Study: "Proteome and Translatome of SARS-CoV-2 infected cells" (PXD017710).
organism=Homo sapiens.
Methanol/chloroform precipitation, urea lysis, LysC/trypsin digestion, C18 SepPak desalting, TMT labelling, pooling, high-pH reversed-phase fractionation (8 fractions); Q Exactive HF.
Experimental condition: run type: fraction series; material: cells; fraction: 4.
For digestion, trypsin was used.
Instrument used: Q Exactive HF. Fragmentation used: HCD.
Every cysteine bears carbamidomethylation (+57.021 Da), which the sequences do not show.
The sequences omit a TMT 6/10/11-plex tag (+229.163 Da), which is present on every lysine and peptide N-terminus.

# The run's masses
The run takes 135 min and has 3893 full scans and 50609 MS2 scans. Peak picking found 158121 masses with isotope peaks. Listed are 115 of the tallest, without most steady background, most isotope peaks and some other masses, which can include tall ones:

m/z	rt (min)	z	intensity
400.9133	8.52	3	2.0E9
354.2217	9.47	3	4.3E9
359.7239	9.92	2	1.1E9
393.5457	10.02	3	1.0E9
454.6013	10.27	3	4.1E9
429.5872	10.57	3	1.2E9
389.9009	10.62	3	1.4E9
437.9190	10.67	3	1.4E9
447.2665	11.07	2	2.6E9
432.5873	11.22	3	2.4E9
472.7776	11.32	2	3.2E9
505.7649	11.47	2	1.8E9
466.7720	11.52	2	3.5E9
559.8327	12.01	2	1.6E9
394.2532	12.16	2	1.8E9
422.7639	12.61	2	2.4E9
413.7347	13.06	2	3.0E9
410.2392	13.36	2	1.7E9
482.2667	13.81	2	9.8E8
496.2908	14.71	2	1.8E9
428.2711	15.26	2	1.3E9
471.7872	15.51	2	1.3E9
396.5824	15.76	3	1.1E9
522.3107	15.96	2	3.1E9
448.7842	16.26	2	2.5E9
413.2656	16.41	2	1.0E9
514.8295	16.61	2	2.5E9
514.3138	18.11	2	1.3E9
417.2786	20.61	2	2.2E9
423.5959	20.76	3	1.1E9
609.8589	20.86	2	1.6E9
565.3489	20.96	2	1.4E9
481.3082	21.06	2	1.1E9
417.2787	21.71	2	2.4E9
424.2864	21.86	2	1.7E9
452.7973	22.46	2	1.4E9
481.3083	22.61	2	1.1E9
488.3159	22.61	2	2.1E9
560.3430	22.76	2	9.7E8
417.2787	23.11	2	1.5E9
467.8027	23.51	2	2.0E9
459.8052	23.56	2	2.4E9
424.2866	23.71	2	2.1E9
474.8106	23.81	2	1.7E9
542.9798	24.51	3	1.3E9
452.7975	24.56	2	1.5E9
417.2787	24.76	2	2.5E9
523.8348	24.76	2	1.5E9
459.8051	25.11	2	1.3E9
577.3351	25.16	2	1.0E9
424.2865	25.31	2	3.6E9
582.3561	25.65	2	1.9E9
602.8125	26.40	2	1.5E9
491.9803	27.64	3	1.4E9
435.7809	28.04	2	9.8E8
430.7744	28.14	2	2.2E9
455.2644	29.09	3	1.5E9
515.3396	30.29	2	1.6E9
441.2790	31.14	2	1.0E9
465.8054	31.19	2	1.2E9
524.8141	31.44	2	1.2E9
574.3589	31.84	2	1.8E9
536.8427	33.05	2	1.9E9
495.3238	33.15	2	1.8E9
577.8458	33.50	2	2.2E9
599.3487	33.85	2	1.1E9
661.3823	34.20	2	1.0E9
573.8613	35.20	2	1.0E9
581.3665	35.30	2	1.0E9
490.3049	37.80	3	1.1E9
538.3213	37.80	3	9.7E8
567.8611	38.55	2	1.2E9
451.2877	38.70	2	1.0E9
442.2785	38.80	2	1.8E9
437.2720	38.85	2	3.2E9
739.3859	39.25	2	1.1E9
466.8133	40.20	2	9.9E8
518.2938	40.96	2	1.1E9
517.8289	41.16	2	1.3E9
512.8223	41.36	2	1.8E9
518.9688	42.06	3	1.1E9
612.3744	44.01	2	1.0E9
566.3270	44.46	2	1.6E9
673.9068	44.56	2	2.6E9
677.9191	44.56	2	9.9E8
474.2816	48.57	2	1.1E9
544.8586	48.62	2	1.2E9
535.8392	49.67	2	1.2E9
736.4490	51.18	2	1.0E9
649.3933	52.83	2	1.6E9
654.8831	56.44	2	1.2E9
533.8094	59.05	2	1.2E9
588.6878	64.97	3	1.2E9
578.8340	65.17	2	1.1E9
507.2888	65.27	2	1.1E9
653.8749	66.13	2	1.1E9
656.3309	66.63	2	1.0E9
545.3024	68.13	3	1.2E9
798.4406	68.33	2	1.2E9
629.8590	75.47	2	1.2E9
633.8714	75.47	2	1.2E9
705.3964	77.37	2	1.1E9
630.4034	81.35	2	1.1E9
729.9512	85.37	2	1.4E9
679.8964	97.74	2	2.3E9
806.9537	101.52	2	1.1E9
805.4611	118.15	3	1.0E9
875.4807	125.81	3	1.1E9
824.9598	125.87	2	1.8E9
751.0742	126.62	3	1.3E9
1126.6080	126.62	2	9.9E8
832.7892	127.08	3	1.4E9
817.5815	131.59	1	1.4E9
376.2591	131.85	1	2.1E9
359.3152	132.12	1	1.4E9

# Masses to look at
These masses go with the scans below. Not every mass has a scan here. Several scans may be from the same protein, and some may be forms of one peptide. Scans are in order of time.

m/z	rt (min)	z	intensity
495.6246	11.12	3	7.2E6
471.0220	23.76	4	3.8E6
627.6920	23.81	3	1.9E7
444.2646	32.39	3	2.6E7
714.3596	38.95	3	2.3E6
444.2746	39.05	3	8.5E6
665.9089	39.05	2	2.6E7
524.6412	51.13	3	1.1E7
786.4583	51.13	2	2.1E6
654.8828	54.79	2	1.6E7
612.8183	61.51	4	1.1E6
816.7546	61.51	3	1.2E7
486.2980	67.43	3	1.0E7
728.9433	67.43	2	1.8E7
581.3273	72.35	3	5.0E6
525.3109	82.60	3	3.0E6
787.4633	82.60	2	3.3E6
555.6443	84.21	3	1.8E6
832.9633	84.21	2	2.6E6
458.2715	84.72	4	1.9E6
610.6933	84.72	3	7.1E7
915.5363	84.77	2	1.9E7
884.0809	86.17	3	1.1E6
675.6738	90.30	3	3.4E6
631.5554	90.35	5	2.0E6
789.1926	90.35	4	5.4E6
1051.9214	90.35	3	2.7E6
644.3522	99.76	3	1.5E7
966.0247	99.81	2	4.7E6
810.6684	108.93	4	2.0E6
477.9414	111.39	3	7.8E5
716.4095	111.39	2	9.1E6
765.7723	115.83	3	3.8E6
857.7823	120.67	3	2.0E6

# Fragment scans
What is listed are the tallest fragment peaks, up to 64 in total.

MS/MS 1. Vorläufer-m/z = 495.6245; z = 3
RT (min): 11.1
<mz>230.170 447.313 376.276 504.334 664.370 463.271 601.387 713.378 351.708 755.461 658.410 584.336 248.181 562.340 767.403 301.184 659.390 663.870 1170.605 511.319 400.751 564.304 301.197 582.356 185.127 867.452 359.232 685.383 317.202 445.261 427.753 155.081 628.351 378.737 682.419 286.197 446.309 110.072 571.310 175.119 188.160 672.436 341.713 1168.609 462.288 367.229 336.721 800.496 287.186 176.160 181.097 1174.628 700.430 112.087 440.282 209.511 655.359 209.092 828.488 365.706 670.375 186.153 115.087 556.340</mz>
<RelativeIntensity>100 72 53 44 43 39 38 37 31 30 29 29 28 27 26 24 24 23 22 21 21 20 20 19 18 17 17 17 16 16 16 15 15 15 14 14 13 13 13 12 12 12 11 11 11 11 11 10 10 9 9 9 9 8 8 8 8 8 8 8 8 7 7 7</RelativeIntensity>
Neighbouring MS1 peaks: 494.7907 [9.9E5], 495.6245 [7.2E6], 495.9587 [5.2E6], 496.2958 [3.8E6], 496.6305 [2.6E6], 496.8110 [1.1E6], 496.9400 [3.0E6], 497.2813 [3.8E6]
Call: SQREPGPGAK
How sure: 0.99
Close rivals: nothing close
Fragment annotation: 112.087 (immonium R-NH3), 230.170 (intact tag), 301.184 (b3++), 301.197 (y4++), 317.202 (b1+), 365.706 (b4++), 376.276 (y1+), 445.261 (b2+), 447.313 (y2+), 504.334 (y3+), 584.336 (b3-NH3+), 601.387 (y4+), 658.410 (y5+), 713.378 (b4-NH3+), 755.461 (y6+), 867.452 (b6-NH3+)

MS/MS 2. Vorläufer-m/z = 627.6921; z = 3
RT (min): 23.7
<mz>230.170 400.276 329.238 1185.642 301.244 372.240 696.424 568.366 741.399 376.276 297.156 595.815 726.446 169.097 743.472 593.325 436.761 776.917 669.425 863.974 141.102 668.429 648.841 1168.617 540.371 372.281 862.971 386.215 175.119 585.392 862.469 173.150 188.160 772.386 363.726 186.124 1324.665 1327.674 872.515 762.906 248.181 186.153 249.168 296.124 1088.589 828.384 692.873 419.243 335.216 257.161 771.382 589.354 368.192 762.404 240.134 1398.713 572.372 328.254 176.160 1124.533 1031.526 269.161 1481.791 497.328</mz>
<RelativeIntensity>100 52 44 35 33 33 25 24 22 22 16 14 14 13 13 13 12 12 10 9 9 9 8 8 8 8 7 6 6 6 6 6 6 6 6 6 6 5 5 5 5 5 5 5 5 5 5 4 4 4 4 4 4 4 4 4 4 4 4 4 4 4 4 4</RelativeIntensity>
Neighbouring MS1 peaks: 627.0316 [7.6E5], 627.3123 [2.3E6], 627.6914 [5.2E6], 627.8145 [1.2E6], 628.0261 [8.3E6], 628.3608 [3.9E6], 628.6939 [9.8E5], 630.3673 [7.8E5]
Call: VAPAQPSEEGPGRK
How sure: 0.99
Close rivals: nothing close
Fragment annotation: 141.102 (internal AP-CO), 169.097 (internal AP), 230.170 (intact tag), 240.134 (internal APA), 297.156 (internal PAQ), 301.244 (a1+), 329.238 (b1+), 335.216 (y4-NH3++), 363.726 (y5-NH3++), 368.192 (internal APAQ), 372.240 (y5++), 372.281 (a2+), 376.276 (y1+), 400.276 (b2+), 436.761 (y6++), 497.328 (b3+), 540.371 (a4+), 568.366 (b4+), 572.372 (y3-NH3+), 593.325 (y9++), 648.841 (y10-NH3++), 668.429 (a5+), 669.425 (y4-NH3+), 692.873 (y11++), 696.424 (b5+), 726.446 (y5-NH3+), 741.399 (y12++), 743.472 (y5+), 776.917 (y13++), 872.515 (y6+), 1088.589 (y8+), 1168.617 (y9-NH3+), 1185.642 (y9+), 1481.791 (y12+)

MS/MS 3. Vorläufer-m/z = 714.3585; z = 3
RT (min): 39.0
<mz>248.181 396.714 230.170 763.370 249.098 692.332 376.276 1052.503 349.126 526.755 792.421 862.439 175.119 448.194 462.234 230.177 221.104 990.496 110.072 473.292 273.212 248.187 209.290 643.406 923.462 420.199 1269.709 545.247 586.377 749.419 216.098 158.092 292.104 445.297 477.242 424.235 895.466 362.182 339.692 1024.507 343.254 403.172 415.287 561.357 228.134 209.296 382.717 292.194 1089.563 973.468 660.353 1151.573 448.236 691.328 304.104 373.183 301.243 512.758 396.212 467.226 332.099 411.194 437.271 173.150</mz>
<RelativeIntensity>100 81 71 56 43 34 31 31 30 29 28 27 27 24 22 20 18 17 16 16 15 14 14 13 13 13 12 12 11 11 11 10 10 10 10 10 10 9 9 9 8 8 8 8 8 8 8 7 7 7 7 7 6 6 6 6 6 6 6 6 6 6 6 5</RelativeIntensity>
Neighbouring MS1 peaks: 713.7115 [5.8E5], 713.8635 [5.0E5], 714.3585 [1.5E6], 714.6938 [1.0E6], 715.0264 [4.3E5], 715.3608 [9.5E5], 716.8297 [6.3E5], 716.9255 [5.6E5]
Call: Q(-nh3)HLSNMEVQVASQSSQR
How sure: 0.55
Close rivals: QHLSN(-nh3)MEVQVASQSSQR, probability 0.15; something else, probability 0.30
Fragment annotation, taking the likeliest candidate: 110.072 (immonium H), 158.092 (y1-NH3+), 175.119 (y1+), 230.170 (intact tag), 339.692 (b4++), 373.183 (y3-NH3+), 396.714 (b5++), 462.234 (b6++), 477.242 (y4+), 526.755 (b7++), 692.332 (y6+), 763.370 (y7+), 792.421 (b5+), 862.439 (y8+), 895.466 (a6+), 923.462 (b6+), 973.468 (y9-NH3+), 990.496 (y9+), 1024.507 (a7+), 1052.503 (b7+), 1089.563 (y10+), 1151.573 (b8+)

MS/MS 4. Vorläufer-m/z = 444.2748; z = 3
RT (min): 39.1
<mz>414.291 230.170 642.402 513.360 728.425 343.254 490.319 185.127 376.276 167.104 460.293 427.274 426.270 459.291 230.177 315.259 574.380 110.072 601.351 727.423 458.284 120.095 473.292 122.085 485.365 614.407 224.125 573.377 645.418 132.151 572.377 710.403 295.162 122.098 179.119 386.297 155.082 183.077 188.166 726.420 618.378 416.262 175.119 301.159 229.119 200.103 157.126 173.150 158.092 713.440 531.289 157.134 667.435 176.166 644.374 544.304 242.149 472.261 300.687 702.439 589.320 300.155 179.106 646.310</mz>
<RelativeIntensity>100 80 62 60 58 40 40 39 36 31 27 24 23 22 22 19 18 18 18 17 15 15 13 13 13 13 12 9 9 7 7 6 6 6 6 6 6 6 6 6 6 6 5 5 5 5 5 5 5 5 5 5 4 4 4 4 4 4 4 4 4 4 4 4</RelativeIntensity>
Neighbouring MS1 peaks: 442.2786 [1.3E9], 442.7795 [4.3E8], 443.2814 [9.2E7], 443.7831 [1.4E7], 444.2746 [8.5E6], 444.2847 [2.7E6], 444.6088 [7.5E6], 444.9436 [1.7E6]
Call: IAVEAQNK
How sure: 0.99
Close rivals: nothing close
Fragment annotation: 200.103 (internal AQ), 229.119 (internal VE), 230.170 (intact tag), 300.155 (internal AVE), 315.259 (a1+), 343.254 (b1+), 376.276 (y1+), 386.297 (a2+), 414.291 (b2+), 473.292 (y2-NH3+), 485.365 (a3+), 490.319 (y2+), 513.360 (b3+), 601.351 (y3-NH3+), 614.407 (a4+), 618.378 (y3+), 642.402 (b4+), 713.440 (b5+)

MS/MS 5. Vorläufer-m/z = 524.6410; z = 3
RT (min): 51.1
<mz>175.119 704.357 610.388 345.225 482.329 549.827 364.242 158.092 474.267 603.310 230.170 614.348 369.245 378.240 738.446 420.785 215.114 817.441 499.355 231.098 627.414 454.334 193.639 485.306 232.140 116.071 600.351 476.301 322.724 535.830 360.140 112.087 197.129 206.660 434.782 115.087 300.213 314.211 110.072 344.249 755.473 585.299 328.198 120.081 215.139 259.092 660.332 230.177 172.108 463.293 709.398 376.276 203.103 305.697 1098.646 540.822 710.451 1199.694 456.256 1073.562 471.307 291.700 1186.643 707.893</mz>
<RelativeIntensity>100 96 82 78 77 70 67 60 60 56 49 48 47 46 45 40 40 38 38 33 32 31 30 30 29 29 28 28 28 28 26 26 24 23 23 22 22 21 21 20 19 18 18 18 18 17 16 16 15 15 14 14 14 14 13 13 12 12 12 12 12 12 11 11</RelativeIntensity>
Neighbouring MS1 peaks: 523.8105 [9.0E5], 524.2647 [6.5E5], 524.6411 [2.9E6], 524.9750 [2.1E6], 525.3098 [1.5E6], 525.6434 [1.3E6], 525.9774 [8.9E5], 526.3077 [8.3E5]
Call: RIQQLTEEIGR
How sure: 0.99
Close rivals: nothing close
Fragment annotation: 112.087 (immonium R-NH3), 158.092 (y1-NH3+), 175.119 (y1+), 193.639 (b1++), 197.129 (internal LT-H2O), 203.103 (internal TE-CO), 215.114 (y2-NH3+), 215.139 (internal LT), 230.170 (intact tag), 231.098 (internal TE), 232.140 (y2+), 259.092 (internal EE), 305.697 (b3-NH3++), 314.211 (b3++), 328.198 (y3-NH3+), 345.225 (y3+), 360.140 (internal TEE), 378.240 (b4++), 434.782 (b5++), 456.256 (y4-H2O+), 474.267 (y4+), 476.301 (b6-H2O++), 482.329 (b2-NH3+), 485.306 (b6++), 499.355 (b2+), 540.822 (b7-H2O++), 549.827 (b7++), 585.299 (y5-H2O+), 603.310 (y5+), 610.388 (b3-NH3+), 614.348 (b8++), 627.414 (b3+), 704.357 (y6+), 738.446 (b4-NH3+), 755.473 (b4+), 817.441 (y7+), 1073.562 (y9+), 1098.646 (b7+), 1186.643 (y10+)

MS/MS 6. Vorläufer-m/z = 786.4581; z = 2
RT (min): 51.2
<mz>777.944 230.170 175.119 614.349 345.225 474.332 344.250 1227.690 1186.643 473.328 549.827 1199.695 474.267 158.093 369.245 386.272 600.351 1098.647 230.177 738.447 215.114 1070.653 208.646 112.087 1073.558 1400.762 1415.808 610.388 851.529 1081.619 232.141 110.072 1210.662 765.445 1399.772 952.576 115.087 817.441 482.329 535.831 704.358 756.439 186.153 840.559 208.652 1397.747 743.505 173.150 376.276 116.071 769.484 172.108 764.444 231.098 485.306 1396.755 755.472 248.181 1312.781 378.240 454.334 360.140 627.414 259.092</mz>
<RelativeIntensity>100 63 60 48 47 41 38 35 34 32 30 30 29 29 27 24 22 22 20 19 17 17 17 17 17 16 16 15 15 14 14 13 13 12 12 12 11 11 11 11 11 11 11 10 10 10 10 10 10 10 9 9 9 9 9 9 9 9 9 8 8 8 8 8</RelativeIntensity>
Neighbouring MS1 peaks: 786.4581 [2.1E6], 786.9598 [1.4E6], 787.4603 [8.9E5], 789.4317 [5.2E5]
Same neutral mass as scan 5, in a different charge state and at about the same time. Shared peaks include that scan's y1+, y2+, y3+, y4+, y6+, y7+, y9+ and y10+.
Call: RIQQLTEEIGR
How sure: 0.99
Close rivals: nothing close
Fragment annotation: 112.087 (immonium R-NH3), 158.093 (y1-NH3+), 175.119 (y1+), 215.114 (y2-NH3+), 230.170 (intact tag), 231.098 (internal TE), 232.141 (y2+), 259.092 (internal EE), 345.225 (y3+), 360.140 (internal TEE), 386.272 (b1+), 474.267 (y4+), 482.329 (b2-NH3+), 485.306 (b6++), 549.827 (b7++), 610.388 (b3-NH3+), 614.349 (b8++), 627.414 (b3+), 704.358 (y6+), 738.447 (b4-NH3+), 755.472 (b4+), 777.944 (prec-NH3++), 817.441 (y7+), 851.529 (b5-NH3+), 952.576 (b6-NH3+), 1070.653 (a7+), 1073.558 (y9+), 1081.619 (b7-NH3+), 1098.647 (b7+), 1186.643 (y10+), 1199.695 (a8+), 1210.662 (b8-NH3+), 1227.690 (b8+)

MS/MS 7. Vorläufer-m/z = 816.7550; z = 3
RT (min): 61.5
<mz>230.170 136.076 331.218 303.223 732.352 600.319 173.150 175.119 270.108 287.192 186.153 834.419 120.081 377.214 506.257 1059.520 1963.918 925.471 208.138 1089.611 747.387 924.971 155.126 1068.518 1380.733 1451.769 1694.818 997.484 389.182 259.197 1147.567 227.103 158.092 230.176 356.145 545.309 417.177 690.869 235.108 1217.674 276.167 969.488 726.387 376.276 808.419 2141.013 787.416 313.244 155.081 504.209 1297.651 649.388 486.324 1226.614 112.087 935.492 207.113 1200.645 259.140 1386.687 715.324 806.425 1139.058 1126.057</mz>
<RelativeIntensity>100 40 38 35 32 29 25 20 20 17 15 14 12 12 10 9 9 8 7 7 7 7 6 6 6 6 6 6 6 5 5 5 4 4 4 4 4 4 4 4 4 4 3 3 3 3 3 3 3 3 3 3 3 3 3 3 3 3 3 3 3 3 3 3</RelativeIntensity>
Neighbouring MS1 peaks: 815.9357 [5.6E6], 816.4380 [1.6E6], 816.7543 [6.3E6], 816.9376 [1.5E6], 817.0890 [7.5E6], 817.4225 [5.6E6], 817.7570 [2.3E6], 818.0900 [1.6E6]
Call: TPGDFSYAYQKPEETTR
How sure: 0.99
Close rivals: nothing close
Fragment annotation: 112.087 (immonium R-NH3), 120.081 (immonium F), 136.076 (immonium Y), 155.081 (internal PG), 158.092 (y1-NH3+), 175.119 (y1+), 207.113 (internal FS-CO), 227.103 (internal PE), 230.170 (intact tag), 235.108 (internal FS), 259.140 (y2-NH3+), 270.108 (internal PGD), 276.167 (y2+), 303.223 (a1+), 331.218 (b1+), 356.145 (internal PEE), 377.214 (y3+), 417.177 (internal PGDF), 486.324 (internal QK), 504.209 (internal PGDFS), 506.257 (y4+), 545.309 (y7++), 600.319 (b4+), 649.388 (internal YQK), 690.869 (y9++), 715.324 (y6-NH3+), 726.387 (y10++), 732.352 (y6+), 747.387 (b5+), 806.425 (a6+), 834.419 (b6+), 924.971 (y13++), 925.471 (y13++ isotope), 969.488 (a7+), 997.484 (b7+), 1059.520 (y16++), 1068.518 (b8+), 1089.611 (y7+), 1200.645 (y8-NH3+), 1217.674 (y8+), 1380.733 (y9+), 1451.769 (y10+)

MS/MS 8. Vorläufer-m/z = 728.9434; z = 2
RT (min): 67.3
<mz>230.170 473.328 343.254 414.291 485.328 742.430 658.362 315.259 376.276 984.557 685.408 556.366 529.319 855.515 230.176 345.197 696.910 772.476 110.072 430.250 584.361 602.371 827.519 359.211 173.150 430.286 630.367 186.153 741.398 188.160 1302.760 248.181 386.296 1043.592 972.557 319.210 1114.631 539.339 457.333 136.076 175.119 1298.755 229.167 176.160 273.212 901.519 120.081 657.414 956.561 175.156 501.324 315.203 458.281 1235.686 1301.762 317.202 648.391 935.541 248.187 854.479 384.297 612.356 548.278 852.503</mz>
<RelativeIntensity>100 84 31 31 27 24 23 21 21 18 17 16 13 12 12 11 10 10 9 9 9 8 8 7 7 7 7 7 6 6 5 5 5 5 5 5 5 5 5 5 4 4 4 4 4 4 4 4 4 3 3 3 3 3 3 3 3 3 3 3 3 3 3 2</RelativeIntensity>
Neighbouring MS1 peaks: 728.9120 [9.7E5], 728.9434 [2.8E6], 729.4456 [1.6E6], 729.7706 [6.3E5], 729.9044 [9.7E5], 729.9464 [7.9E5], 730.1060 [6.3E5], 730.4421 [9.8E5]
Call: LAAAEGLEPK
How sure: 0.99
Close rivals: nothing close
Fragment annotation: 230.170 (intact tag), 315.259 (a1+), 343.254 (b1+), 376.276 (y1+), 386.296 (a2+), 414.291 (b2+), 457.333 (a3+), 473.328 (y2+), 485.328 (b3+), 556.366 (b4+), 584.361 (y3-H2O+), 602.371 (y3+), 657.414 (a5+), 685.408 (b5+), 742.430 (b6+), 772.476 (y5+), 827.519 (a7+), 855.515 (b7+), 901.519 (y6+), 956.561 (a8+), 972.557 (y7+), 984.557 (b8+), 1043.592 (y8+), 1114.631 (y9+)

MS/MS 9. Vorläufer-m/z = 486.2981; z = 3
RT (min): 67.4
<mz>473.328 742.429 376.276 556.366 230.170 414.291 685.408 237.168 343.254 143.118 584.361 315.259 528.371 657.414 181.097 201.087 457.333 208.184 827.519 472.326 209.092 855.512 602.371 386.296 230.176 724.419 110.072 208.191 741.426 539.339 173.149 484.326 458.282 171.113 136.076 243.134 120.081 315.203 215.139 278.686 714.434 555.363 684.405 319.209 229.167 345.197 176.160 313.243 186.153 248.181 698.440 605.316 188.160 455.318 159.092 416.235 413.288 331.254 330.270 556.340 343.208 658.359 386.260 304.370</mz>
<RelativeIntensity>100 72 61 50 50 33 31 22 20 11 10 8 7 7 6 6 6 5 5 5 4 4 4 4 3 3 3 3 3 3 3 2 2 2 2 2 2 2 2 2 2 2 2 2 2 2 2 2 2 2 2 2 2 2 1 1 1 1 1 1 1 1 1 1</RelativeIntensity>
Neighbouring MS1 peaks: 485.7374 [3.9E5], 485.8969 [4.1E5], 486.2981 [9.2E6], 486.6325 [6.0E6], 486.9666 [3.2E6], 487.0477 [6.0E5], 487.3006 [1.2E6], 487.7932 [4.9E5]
The same neutral mass as scan 8, in a different charge state and at about the same time. The peaks in common include scan 8's b2+, b4+, b5+, b6+, b7+, y1+, y2+ and y3+.
Call: LAAAEGLEPK
How sure: 0.99
Close rivals: nothing close
Fragment annotation: 143.118 (internal GL-CO), 171.113 (internal GL), 201.087 (internal AE), 215.139 (internal LE-CO), 230.170 (intact tag), 237.168 (y2++), 243.134 (internal LE), 315.259 (a1+), 343.254 (b1+), 376.276 (y1+), 386.296 (a2+), 414.291 (b2+), 455.318 (y2-H2O+), 457.333 (a3+), 473.328 (y2+), 528.371 (a4+), 556.366 (b4+), 584.361 (y3-H2O+), 602.371 (y3+), 657.414 (a5+), 685.408 (b5+), 714.434 (a6+), 724.419 (b6-H2O+), 742.429 (b6+), 827.519 (a7+), 855.512 (b7+)

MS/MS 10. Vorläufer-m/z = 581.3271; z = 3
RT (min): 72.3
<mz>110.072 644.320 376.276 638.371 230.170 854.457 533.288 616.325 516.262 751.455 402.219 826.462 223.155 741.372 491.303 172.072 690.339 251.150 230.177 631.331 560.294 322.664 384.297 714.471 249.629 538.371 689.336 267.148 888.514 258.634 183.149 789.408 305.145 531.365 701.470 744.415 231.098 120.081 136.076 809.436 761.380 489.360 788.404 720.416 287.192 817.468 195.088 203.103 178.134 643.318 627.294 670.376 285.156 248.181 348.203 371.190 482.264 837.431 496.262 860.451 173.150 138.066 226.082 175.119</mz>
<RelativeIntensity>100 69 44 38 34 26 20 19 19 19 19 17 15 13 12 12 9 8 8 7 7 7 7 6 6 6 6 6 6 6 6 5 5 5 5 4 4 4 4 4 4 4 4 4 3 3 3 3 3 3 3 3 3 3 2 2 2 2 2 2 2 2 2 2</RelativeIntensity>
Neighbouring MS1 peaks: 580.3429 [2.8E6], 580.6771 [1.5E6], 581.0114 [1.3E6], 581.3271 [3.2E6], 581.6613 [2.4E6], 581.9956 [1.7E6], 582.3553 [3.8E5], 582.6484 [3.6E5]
Call: GDNQPLHIFDK
How sure: 0.99
Close rivals: nothing close
Fragment annotation: 110.072 (immonium H), 120.081 (immonium F), 223.155 (internal LH-CO), 230.170 (intact tag), 251.150 (internal LH), 287.192 (b1+), 348.203 (internal PLH), 376.276 (y1+), 402.219 (b2+), 491.303 (y2+), 496.262 (b7++), 516.262 (b3+), 616.325 (a4+), 627.294 (b4-NH3+), 638.371 (y3+), 644.320 (b4+), 741.372 (b5+), 751.455 (y4+), 826.462 (a6+), 837.431 (b6-NH3+), 854.457 (b6+), 888.514 (y5+)

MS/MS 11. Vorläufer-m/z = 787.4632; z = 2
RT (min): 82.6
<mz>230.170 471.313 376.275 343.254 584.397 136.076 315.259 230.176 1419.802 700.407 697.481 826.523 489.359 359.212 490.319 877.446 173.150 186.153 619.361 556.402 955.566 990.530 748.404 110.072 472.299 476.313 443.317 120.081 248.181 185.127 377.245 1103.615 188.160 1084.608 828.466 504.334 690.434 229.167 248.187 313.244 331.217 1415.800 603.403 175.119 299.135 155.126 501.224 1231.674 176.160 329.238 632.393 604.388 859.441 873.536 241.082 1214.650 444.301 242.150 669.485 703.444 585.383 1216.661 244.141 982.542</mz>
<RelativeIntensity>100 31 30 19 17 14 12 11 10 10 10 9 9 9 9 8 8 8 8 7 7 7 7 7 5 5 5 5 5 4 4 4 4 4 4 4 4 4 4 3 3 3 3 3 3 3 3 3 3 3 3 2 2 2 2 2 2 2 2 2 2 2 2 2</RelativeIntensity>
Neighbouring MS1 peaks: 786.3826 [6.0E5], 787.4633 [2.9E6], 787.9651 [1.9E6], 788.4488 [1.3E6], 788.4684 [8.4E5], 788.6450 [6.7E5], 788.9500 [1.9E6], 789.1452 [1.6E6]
Call: LQLLEEENK
How sure: 0.99
Close rivals: nothing close
Fragment annotation: 230.170 (intact tag), 242.150 (internal QL), 315.259 (a1+), 343.254 (b1+), 376.275 (y1+), 443.317 (a2+), 471.313 (b2+), 490.319 (y2+), 556.402 (a3+), 584.397 (b3+), 619.361 (y3+), 669.485 (a4+), 697.481 (b4+), 748.404 (y4+), 826.523 (b5+), 859.441 (y5-H2O+), 877.446 (y5+), 955.566 (b6+), 990.530 (y6+), 1084.608 (b7+), 1103.615 (y7+), 1214.650 (y8-NH3+), 1231.674 (y8+)

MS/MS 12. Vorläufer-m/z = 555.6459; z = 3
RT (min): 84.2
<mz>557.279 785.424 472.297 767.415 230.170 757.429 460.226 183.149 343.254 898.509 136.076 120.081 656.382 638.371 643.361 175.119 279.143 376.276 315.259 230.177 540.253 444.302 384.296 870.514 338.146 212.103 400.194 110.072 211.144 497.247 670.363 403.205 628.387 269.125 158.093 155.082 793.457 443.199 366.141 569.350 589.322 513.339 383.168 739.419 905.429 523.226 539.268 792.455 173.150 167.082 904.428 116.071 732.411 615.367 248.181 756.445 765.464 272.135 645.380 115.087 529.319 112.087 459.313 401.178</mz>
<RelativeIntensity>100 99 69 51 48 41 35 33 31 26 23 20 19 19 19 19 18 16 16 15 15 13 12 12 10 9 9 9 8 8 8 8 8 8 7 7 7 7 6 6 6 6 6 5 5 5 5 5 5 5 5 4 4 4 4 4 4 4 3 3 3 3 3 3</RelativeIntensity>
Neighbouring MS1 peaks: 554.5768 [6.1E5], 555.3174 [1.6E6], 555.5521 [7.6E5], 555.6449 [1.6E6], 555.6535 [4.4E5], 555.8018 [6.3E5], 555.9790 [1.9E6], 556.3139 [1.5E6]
Call: IEPSELPLPGGGNR
How sure: 0.99
Close rivals: nothing close
Fragment annotation: 112.087 (immonium R-NH3), 155.082 (internal PG), 158.093 (y1-NH3+), 175.119 (y1+), 183.149 (internal LP-CO), 211.144 (internal LP), 212.103 (internal PGG), 230.170 (intact tag), 269.125 (internal PGGG), 272.135 (y2-NH3+), 279.143 (y6++), 315.259 (a1+), 343.254 (b1+), 383.168 (internal PGGGN), 403.205 (y4+), 443.199 (y5-NH3+), 444.302 (a2+), 460.226 (y5+), 472.297 (b2+), 540.253 (y6-NH3+), 557.279 (y6+), 569.350 (b3+), 628.387 (a4+), 638.371 (b4-H2O+), 656.382 (b4+), 670.363 (y7+), 757.429 (a5+), 767.415 (y8+), 785.424 (b5+), 870.514 (a6+), 898.509 (b6+)

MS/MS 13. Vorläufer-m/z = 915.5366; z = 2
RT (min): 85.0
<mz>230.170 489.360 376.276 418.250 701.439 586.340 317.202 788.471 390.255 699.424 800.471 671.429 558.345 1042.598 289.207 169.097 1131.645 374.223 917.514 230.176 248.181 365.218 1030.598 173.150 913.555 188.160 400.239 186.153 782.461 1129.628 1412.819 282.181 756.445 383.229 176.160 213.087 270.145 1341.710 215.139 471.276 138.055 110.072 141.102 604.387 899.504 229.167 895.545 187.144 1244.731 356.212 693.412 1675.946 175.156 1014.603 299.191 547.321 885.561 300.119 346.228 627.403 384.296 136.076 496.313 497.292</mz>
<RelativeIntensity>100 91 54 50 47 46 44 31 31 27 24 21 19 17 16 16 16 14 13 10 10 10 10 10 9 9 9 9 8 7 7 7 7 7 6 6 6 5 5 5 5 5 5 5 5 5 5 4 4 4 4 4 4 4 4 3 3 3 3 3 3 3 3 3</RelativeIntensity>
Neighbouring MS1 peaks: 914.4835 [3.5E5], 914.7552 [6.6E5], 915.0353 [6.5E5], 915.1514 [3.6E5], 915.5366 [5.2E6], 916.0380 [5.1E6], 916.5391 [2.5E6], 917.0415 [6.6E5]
Call: STPAITLESPDIK
How sure: 0.99
Close rivals: nothing close
Fragment annotation: 141.102 (internal PA-CO), 169.097 (internal PA), 187.144 (internal IT-CO), 213.087 (internal PD), 215.139 (internal IT), 230.170 (intact tag), 270.145 (internal TPA), 282.181 (internal PAI), 289.207 (a1+), 300.119 (internal SPD), 317.202 (b1+), 376.276 (y1+), 383.229 (internal TPAI), 390.255 (a2+), 400.239 (b2-H2O+), 418.250 (b2+), 489.360 (y2+), 496.313 (internal PAITL), 497.292 (b3-H2O+), 558.345 (a4+), 586.340 (b4+), 604.387 (y3+), 671.429 (a5+), 699.424 (b5+), 701.439 (y4+), 782.461 (b6-H2O+), 788.471 (y5+), 800.471 (b6+), 885.561 (a7+), 895.545 (b7-H2O+), 899.504 (y6-H2O+), 913.555 (b7+), 917.514 (y6+), 1014.603 (a8+), 1030.598 (y7+), 1042.598 (b8+), 1129.628 (b9+), 1131.645 (y8+), 1244.731 (y9+), 1341.710 (b11+), 1412.819 (y11+)

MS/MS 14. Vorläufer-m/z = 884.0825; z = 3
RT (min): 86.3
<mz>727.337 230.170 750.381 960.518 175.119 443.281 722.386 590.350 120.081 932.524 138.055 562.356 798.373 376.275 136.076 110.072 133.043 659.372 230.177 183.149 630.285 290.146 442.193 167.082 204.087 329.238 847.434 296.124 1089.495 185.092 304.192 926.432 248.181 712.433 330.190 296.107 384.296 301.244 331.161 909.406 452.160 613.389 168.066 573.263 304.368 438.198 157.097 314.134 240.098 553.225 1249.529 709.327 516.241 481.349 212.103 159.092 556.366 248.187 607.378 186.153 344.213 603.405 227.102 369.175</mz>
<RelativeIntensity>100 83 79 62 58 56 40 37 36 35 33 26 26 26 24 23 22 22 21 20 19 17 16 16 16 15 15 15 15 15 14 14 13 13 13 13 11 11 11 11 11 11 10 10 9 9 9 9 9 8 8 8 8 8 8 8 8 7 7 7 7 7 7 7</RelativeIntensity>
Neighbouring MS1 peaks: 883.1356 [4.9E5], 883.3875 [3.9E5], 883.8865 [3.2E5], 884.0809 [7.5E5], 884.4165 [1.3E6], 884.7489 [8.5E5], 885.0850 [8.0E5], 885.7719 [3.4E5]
Call: VNFCPLPSEQCYQAPGGPEDR
How sure: 0.99
Close rivals: nothing close
Fragment annotation: 120.081 (immonium F), 133.043 (immonium C(cam)), 136.076 (immonium Y), 157.097 (internal PS-CO), 167.082 (internal PS-H2O), 175.119 (y1+), 185.092 (internal PS), 212.103 (internal PGG), 227.102 (internal PE), 230.170 (intact tag), 290.146 (y2+), 296.124 (internal PSE-H2O), 301.244 (a1+), 314.134 (internal PSE), 329.238 (b1+), 438.198 (internal PGGPE), 442.193 (internal PSEQ), 443.281 (b2+), 452.160 (internal QCY), 516.241 (y4+), 553.225 (internal PGGPED), 562.356 (a3+), 573.263 (y5+), 590.350 (b3+), 630.285 (y6+), 709.327 (y7-H2O+), 722.386 (a4+), 727.337 (y7+), 750.381 (b4+), 798.373 (y8+), 847.434 (b5+), 909.406 (y9-NH3+), 926.432 (y9+), 932.524 (a6+), 960.518 (b6+), 1089.495 (y10+), 1249.529 (y11+)

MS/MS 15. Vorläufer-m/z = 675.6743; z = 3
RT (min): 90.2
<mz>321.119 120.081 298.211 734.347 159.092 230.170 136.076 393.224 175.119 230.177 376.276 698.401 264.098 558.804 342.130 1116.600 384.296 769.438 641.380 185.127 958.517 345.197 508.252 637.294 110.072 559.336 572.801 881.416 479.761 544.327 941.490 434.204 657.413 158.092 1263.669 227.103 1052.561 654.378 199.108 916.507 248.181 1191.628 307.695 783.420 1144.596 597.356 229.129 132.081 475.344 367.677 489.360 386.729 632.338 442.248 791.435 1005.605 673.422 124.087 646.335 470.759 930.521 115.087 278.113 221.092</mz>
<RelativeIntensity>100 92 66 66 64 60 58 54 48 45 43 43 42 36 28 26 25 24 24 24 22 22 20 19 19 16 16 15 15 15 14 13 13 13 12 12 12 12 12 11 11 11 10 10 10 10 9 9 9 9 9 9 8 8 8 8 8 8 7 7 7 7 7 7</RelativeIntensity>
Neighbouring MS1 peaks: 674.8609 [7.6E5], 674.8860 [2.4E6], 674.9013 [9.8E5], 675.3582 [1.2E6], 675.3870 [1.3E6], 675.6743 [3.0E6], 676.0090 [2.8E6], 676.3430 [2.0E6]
Call: LRDGETGWFPEDFAR
How sure: 0.99
Close rivals: nothing close
Fragment annotation: 120.081 (immonium F), 158.092 (y1-NH3+), 159.092 (immonium W), 175.119 (y1+), 229.129 (y2-NH3+), 230.170 (intact tag), 307.695 (b3++), 342.130 (internal PED), 367.677 (y6++), 393.224 (y3+), 442.248 (b6-H2O++), 470.759 (b7-H2O++), 479.761 (b7++), 508.252 (y4+), 572.801 (b8++), 597.356 (b3-NH3+), 637.294 (y5+), 646.335 (b9++), 654.378 (b4-NH3+), 734.347 (y6+), 783.420 (b5-NH3+), 881.416 (y7+), 930.521 (a7+), 941.490 (b7-NH3+), 958.517 (b7+), 1116.600 (a8+), 1144.596 (b8+)

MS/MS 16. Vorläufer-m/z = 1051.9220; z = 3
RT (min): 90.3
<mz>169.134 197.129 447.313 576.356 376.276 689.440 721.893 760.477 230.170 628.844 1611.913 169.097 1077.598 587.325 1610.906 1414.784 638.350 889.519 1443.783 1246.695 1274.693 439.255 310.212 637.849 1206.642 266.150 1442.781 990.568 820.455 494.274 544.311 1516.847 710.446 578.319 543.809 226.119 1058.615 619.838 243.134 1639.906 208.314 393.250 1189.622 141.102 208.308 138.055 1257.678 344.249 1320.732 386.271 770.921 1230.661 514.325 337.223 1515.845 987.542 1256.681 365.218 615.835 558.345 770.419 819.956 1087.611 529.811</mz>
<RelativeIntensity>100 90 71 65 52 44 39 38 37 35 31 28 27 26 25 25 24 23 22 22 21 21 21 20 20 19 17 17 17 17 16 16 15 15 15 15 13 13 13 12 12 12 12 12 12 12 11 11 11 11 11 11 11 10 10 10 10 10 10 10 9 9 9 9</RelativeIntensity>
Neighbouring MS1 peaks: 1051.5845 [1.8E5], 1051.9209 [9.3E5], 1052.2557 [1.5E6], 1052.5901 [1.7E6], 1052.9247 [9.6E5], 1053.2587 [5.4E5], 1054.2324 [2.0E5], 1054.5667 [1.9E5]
Call: RPSTSQTVSTPAPVPVIESTEAIEAK
How sure: 0.99
Close rivals: nothing close
Fragment annotation: 141.102 (internal PA-CO), 169.097 (internal PA), 169.134 (internal PV-CO), 197.129 (internal PV), 230.170 (intact tag), 243.134 (internal IE), 266.150 (internal PAP), 310.212 (internal PVI), 365.218 (internal PAPV), 376.276 (y1+), 386.271 (b1+), 393.250 (internal PVPV), 439.255 (internal PVIE), 447.313 (y2+), 494.274 (b7++), 543.809 (b8++), 544.311 (b8++ isotope), 558.345 (y3-H2O+), 576.356 (y3+), 578.319 (b9-H2O++), 587.325 (b9++), 628.844 (b10-H2O++), 637.849 (b10++), 638.350 (b10++ isotope), 689.440 (y4+), 721.893 (b12++), 760.477 (y5+), 770.419 (b13++), 770.921 (b13++ isotope), 819.956 (b14++), 820.455 (b14++ isotope), 889.519 (y6+), 987.542 (b7+), 990.568 (y7+), 1077.598 (y8+), 1189.622 (y9-NH3+), 1206.642 (y9+), 1246.695 (a10+), 1256.681 (b10-H2O+), 1257.678 (b10-H2O+ isotope), 1274.693 (b10+), 1414.784 (a12+), 1442.781 (b12+), 1443.783 (b12+ isotope), 1515.845 (y12+), 1516.847 (y12+ isotope)

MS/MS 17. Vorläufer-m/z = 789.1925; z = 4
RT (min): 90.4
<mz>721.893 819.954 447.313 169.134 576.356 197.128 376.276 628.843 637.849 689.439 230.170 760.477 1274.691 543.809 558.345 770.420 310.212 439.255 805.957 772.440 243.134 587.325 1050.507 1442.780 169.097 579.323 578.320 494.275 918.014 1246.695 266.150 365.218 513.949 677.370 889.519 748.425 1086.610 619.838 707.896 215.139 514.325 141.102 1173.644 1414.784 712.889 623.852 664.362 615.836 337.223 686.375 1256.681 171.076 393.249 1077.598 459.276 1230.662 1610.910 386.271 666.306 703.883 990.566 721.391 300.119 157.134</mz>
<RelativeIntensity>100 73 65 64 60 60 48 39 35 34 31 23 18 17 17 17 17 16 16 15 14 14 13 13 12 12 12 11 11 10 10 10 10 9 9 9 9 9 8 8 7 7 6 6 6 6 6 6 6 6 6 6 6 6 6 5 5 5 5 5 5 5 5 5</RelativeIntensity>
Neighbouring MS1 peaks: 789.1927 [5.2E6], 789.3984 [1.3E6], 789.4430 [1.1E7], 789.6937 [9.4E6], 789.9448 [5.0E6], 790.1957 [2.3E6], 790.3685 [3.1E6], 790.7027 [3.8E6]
Same neutral mass as scan 16, in a different charge state and at about the same time. Recurring here: scan 16's y1+, y2+, y3+, y4+, y5+, y6+, y7+ and y8+.
Call: RPSTSQTVSTPAPVPVIESTEAIEAK
How sure: 0.99
Close rivals: nothing close
Fragment annotation: 141.102 (internal PA-CO), 169.097 (internal PA), 169.134 (internal PV-CO), 197.128 (internal PV), 215.139 (internal IE-CO), 230.170 (intact tag), 243.134 (internal IE), 266.150 (internal PAP), 310.212 (internal PVI), 365.218 (internal PAPV), 376.276 (y1+), 386.271 (b1+), 393.249 (internal PVPV), 439.255 (internal PVIE), 447.313 (y2+), 494.275 (b7++), 543.809 (b8++), 558.345 (y3-H2O+), 576.356 (y3+), 578.320 (b9-H2O++), 587.325 (b9++), 628.843 (b10-H2O++), 637.849 (b10++), 677.370 (b11-H2O++), 686.375 (b11++), 689.439 (y4+), 712.889 (b12-H2O++), 721.893 (b12++), 760.477 (y5+), 770.420 (b13++), 819.954 (b14++), 889.519 (y6+), 918.014 (b16++), 990.566 (y7+), 1077.598 (y8+), 1086.610 (b8+), 1173.644 (b9+), 1246.695 (a10+), 1256.681 (b10-H2O+), 1274.691 (b10+), 1414.784 (a12+), 1442.780 (b12+)

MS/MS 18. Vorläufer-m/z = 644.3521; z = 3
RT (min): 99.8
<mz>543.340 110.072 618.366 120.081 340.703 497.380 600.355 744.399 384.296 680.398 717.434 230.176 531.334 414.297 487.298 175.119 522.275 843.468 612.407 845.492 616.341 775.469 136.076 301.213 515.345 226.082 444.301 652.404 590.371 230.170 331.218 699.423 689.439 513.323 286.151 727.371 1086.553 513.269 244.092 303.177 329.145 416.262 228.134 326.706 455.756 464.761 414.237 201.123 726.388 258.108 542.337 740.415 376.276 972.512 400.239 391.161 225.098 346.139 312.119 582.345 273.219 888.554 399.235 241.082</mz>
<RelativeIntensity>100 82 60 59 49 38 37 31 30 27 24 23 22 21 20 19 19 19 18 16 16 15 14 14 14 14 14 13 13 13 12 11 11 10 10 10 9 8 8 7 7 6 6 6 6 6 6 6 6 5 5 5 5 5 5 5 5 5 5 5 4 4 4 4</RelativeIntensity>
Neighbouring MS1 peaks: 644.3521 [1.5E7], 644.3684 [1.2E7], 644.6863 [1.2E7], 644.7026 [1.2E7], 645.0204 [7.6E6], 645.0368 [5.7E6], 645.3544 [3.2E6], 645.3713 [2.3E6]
Call: TLSSVQNEVQEALQR
How sure: 0.99
Close rivals: nothing close
Fragment annotation: 175.119 (y1+), 230.170 (intact tag), 286.151 (y2-NH3+), 303.177 (y2+), 329.145 (internal QEA), 331.218 (b1+), 399.235 (y3-NH3+), 416.262 (y3+), 444.301 (b2+), 487.298 (y4+), 513.323 (b3-H2O+), 531.334 (b3+), 590.371 (a4+), 600.355 (b4-H2O+), 616.341 (y5+), 618.366 (b4+), 689.439 (a5+), 699.423 (b5-H2O+), 717.434 (b5+), 726.388 (y6-H2O+), 727.371 (y6-NH3+), 744.399 (y6+), 843.468 (y7+), 845.492 (b6+), 972.512 (y8+), 1086.553 (y9+)

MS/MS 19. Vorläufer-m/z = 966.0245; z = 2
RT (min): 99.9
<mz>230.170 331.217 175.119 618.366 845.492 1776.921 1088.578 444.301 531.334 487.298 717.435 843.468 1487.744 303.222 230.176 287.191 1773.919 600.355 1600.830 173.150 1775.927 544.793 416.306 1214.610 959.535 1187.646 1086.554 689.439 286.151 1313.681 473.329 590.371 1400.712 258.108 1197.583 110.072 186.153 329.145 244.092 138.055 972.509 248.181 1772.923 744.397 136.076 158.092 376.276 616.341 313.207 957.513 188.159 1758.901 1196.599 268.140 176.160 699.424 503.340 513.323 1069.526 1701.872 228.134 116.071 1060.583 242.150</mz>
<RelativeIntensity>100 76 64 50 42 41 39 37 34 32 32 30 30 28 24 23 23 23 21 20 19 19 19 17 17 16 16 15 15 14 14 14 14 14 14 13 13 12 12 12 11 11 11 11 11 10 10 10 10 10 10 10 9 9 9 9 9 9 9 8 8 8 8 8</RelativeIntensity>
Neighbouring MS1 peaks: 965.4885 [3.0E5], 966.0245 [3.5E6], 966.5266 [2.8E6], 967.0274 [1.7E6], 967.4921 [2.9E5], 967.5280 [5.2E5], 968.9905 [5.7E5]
Same neutral mass as scan 18, at another charge and at about the same time. Shared peaks include scan 18's b6+, y1+, y4+, y5+, y6+, y7+, y8+ and y9+.
Call: TLSSVQNEVQEALQR
How sure: 0.99
Close rivals: nothing close
Fragment annotation: 158.092 (y1-NH3+), 175.119 (y1+), 228.134 (internal VQ), 230.170 (intact tag), 242.150 (internal LQ), 244.092 (internal NE), 258.108 (internal QE), 286.151 (y2-NH3+), 303.222 (a1+), 329.145 (internal QEA), 331.217 (b1+), 416.306 (a2+), 444.301 (b2+), 487.298 (y4+), 503.340 (a3+), 513.323 (b3-H2O+), 531.334 (b3+), 590.371 (a4+), 600.355 (b4-H2O+), 616.341 (y5+), 618.366 (b4+), 689.439 (a5+), 699.424 (b5-H2O+), 717.435 (b5+), 744.397 (y6+), 843.468 (y7+), 845.492 (b6+), 957.513 (prec-NH3++), 959.535 (b7+), 972.509 (y8+), 1060.583 (a8+), 1069.526 (y9-NH3+), 1086.554 (y9+), 1088.578 (b8+), 1187.646 (b9+), 1196.599 (y10-H2O+), 1197.583 (y10-NH3+), 1214.610 (y10+), 1313.681 (y11+), 1400.712 (y12+), 1487.744 (y13+), 1600.830 (y14+)

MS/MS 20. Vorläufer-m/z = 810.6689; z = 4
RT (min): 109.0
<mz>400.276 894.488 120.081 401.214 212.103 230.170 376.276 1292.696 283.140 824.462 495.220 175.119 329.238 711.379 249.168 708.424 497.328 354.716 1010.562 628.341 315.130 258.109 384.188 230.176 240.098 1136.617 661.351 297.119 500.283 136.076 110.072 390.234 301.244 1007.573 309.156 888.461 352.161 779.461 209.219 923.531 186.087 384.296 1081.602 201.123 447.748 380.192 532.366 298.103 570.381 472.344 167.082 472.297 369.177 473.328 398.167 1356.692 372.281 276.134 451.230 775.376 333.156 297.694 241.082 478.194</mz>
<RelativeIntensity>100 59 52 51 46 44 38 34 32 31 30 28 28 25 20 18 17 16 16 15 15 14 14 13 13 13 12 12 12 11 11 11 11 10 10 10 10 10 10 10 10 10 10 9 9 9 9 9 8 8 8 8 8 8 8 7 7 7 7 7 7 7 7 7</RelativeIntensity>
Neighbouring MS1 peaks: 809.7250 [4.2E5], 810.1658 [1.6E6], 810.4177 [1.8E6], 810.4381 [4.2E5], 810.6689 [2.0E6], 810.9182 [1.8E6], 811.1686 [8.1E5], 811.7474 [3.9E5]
Call: VAPPNADLEQGFQEGVPNASVIM(ox)QVPER as its M+2 isotope
How sure: 0.99
Close rivals: nothing close
Fragment annotation: 120.081 (immonium F), 175.119 (y1+), 186.087 (internal NA), 212.103 (internal PN), 230.170 (intact tag), 240.098 (internal EQ-H2O), 258.109 (internal EQ), 276.134 (internal FQ), 283.140 (internal PNA), 297.119 (internal EQG-H2O), 301.244 (a1+), 309.156 (internal PPN), 315.130 (internal EQG), 329.238 (b1+), 333.156 (internal QGF), 372.281 (a2+), 380.192 (internal APPN), 384.188 (y3-NH3+), 398.167 (internal PNAD), 400.276 (b2+), 401.214 (y3+), 495.220 (internal PPNAD), 497.328 (b3+), 500.283 (y4+), 628.341 (y5+), 708.424 (b5+), 711.379 (y6-CH4SO+), 775.376 (y6+), 779.461 (b6+), 824.462 (y7-CH4SO+), 888.461 (y7+), 894.488 (b7+), 923.531 (y8-CH4SO+), 1007.573 (b8+), 1010.562 (y9-CH4SO+), 1081.602 (y10-CH4SO+), 1136.617 (b9+), 1292.696 (y12-CH4SO+), 1356.692 (y12+)

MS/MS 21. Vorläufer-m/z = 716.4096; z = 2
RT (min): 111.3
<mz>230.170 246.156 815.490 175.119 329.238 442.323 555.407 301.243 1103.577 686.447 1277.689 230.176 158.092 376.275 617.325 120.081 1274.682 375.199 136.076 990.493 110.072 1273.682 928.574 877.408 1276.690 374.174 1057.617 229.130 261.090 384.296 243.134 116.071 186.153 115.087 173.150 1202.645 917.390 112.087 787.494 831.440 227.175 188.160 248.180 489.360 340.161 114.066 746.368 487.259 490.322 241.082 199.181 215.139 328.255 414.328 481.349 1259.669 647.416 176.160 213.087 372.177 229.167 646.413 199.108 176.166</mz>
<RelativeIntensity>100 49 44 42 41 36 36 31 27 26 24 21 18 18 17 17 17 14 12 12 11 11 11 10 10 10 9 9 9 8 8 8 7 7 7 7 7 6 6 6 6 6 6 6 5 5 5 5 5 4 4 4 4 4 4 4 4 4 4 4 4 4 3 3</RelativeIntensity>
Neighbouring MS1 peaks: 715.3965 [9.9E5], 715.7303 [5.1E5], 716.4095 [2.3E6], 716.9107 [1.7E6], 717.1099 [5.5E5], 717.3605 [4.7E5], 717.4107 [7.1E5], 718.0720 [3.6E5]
Call: VLLMELEEAR
How sure: 0.99
Close rivals: nothing close
Fragment annotation: 112.087 (immonium R-NH3), 158.092 (y1-NH3+), 175.119 (y1+), 199.181 (internal LL-CO), 215.139 (internal EL-CO), 227.175 (internal LL), 229.130 (y2-NH3+), 230.170 (intact tag), 243.134 (internal EL), 246.156 (y2+), 261.090 (internal ME), 301.243 (a1+), 329.238 (b1+), 372.177 (internal ELE), 374.174 (internal LME), 375.199 (y3+), 414.328 (a2+), 442.323 (b2+), 487.259 (internal LLME), 555.407 (b3+), 617.325 (y5+), 686.447 (b4+), 746.368 (y6+), 787.494 (a5+), 815.490 (b5+), 877.408 (y7+), 928.574 (b6+), 990.493 (y8+), 1057.617 (b7+), 1103.577 (y9+)

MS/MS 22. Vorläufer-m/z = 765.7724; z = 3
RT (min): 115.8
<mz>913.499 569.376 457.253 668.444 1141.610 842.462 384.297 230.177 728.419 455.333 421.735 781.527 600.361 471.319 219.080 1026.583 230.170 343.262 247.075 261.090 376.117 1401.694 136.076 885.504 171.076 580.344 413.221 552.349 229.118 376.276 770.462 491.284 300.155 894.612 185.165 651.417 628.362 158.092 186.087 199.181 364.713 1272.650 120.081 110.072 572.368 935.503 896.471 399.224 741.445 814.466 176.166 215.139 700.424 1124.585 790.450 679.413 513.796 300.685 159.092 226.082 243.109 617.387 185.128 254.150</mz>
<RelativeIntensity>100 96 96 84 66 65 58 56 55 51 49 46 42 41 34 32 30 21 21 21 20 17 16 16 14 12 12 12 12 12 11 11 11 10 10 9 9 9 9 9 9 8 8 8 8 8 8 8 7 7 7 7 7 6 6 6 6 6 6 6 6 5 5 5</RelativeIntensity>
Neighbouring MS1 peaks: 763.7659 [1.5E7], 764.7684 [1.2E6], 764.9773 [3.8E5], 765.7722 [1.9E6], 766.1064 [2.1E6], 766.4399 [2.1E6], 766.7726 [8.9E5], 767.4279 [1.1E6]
Call: GAAWAGGLLQRAAPCSLLPR as its M+1 isotope
How sure: 0.45
Close rivals: something else, probability 0.55
Fragment annotation: 158.092 (y1-NH3+), 159.092 (immonium W), 186.087 (internal AGG), 230.170 (intact tag), 413.221 (y7-NH3++), 421.735 (y7++), 457.253 (y8++), 842.462 (y7+), 896.471 (y8-NH3+)

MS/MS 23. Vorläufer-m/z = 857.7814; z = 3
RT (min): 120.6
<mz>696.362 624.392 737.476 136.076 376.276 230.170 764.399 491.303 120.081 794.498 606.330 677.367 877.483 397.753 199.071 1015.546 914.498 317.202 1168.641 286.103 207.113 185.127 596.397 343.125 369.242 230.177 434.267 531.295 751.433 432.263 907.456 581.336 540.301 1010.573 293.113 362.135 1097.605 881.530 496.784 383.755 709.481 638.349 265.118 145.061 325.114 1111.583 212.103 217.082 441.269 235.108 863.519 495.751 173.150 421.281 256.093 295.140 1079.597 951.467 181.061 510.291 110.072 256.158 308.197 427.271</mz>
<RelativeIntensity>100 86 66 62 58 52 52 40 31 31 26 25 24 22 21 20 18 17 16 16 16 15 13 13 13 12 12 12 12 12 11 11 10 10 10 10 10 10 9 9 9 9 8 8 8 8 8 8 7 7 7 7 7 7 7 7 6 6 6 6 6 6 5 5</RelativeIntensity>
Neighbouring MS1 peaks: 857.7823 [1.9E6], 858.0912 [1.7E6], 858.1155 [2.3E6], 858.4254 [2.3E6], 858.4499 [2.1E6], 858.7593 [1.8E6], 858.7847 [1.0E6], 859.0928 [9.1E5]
Call: SPPLIGSESAYESFLSADDK
How sure: 0.99
Close rivals: nothing close
Fragment annotation: 120.081 (immonium F), 136.076 (immonium Y), 145.061 (internal GS), 199.071 (internal SE-H2O), 207.113 (internal AY-CO), 217.082 (internal SE), 230.170 (intact tag), 235.108 (internal AY), 265.118 (internal YE-CO), 293.113 (internal YE), 308.197 (internal PPL), 317.202 (b1+), 376.276 (y1+), 421.281 (internal PPLI), 491.303 (y2+), 596.397 (a4+), 606.330 (y3+), 624.392 (b4+), 677.367 (y4+), 709.481 (a5+), 737.476 (b5+), 764.399 (y5+), 794.498 (b6+), 863.519 (b7-H2O+), 877.483 (y6+), 881.530 (b7+), 1010.573 (b8+), 1079.597 (b9-H2O+), 1097.605 (b9+), 1111.583 (y8+), 1168.641 (b10+)

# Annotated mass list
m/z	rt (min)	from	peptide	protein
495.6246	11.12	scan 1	SQREPGPGAK	TRIP6
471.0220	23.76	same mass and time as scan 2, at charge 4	VAPAQPSEEGPGRK	EIF4B
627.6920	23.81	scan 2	VAPAQPSEEGPGRK	EIF4B
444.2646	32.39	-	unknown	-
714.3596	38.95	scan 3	Q(-nh3)HLSNMEVQVASQSSQR (uncertain)	TPR, if the peptide is right
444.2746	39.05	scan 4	IAVEAQNK	TPR
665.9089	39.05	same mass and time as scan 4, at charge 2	IAVEAQNK	TPR
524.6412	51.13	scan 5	RIQQLTEEIGR	TPR
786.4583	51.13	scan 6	RIQQLTEEIGR	TPR
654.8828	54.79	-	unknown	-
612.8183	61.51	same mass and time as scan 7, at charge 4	TPGDFSYAYQKPEETTR	MAP1B
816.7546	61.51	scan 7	TPGDFSYAYQKPEETTR	MAP1B
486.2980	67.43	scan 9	LAAAEGLEPK	PPP1R2B (or a close relative)
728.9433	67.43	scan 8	LAAAEGLEPK	PPP1R2B (or a close relative)
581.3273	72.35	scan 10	GDNQPLHIFDK	PPWD1
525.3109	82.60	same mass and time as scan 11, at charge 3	LQLLEEENK	MFF (or a close relative)
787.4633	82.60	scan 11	LQLLEEENK	MFF (or a close relative)
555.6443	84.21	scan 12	IEPSELPLPGGGNR	ARHGEF16
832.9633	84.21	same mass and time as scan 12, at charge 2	IEPSELPLPGGGNR	ARHGEF16
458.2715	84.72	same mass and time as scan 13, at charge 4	STPAITLESPDIK	CYB5R3
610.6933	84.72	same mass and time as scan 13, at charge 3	STPAITLESPDIK	CYB5R3
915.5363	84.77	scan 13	STPAITLESPDIK	CYB5R3
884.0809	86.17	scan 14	VNFCPLPSEQCYQAPGGPEDR	TRIP6
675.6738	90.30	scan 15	LRDGETGWFPEDFAR	ARHGEF16
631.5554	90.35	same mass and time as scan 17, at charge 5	RPSTSQTVSTPAPVPVIESTEAIEAK	TPR
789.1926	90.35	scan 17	RPSTSQTVSTPAPVPVIESTEAIEAK	TPR
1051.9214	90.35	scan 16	RPSTSQTVSTPAPVPVIESTEAIEAK	TPR
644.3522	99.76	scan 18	TLSSVQNEVQEALQR	TPR
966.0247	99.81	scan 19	TLSSVQNEVQEALQR	TPR
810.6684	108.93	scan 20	VAPPNADLEQGFQEGVPNASVIM(ox)QVPER as its M+2 isotope	MFF (or a close relative)
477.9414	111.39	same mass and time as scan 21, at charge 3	VLLMELEEAR	TPR
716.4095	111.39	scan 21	VLLMELEEAR	TPR
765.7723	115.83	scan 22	GAAWAGGLLQRAAPCSLLPR as its M+1 isotope (only a guess)	NIPSNAP2, if the peptide is right
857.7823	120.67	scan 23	SPPLIGSESAYESFLSADDK	MAP1B

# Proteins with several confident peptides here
- Scans 1 and 14: 2 peptides of Thyroid receptor-interacting protein 6 (TRIP6, Q15654). These scans cover residues 44-64 and 215-224 of its 476 residues.
- Scans 4, 5, 6, 16, 17, 18, 19 and 21: 5 peptides of Nucleoprotein TPR (TPR, P12270). These scans cover residues 502-511, 644-669, 1039-1053, 1074-1081 and 1367-1377 of its 2363 residues. Scan 3 may belong here too.
- Scans 7 and 23: 2 peptides of Microtubule-associated protein 1B (MAP1B, P46821). These scans cover residues 1400-1419 and 1864-1880 of its 2468 residues.
- Scans 11 and 20: 2 peptides of Isoform 2 of Mitochondrial fission factor (MFF, Q9GZY8-2). These scans cover residues 29-56 and 256-264 of its 291 residues. Each could also come from a close relative.
- Scans 12 and 15: 2 peptides of Rho guanine nucleotide exchange factor 16 (ARHGEF16, Q5VV41). These scans cover residues 562-575 and 671-685 of its 709 residues.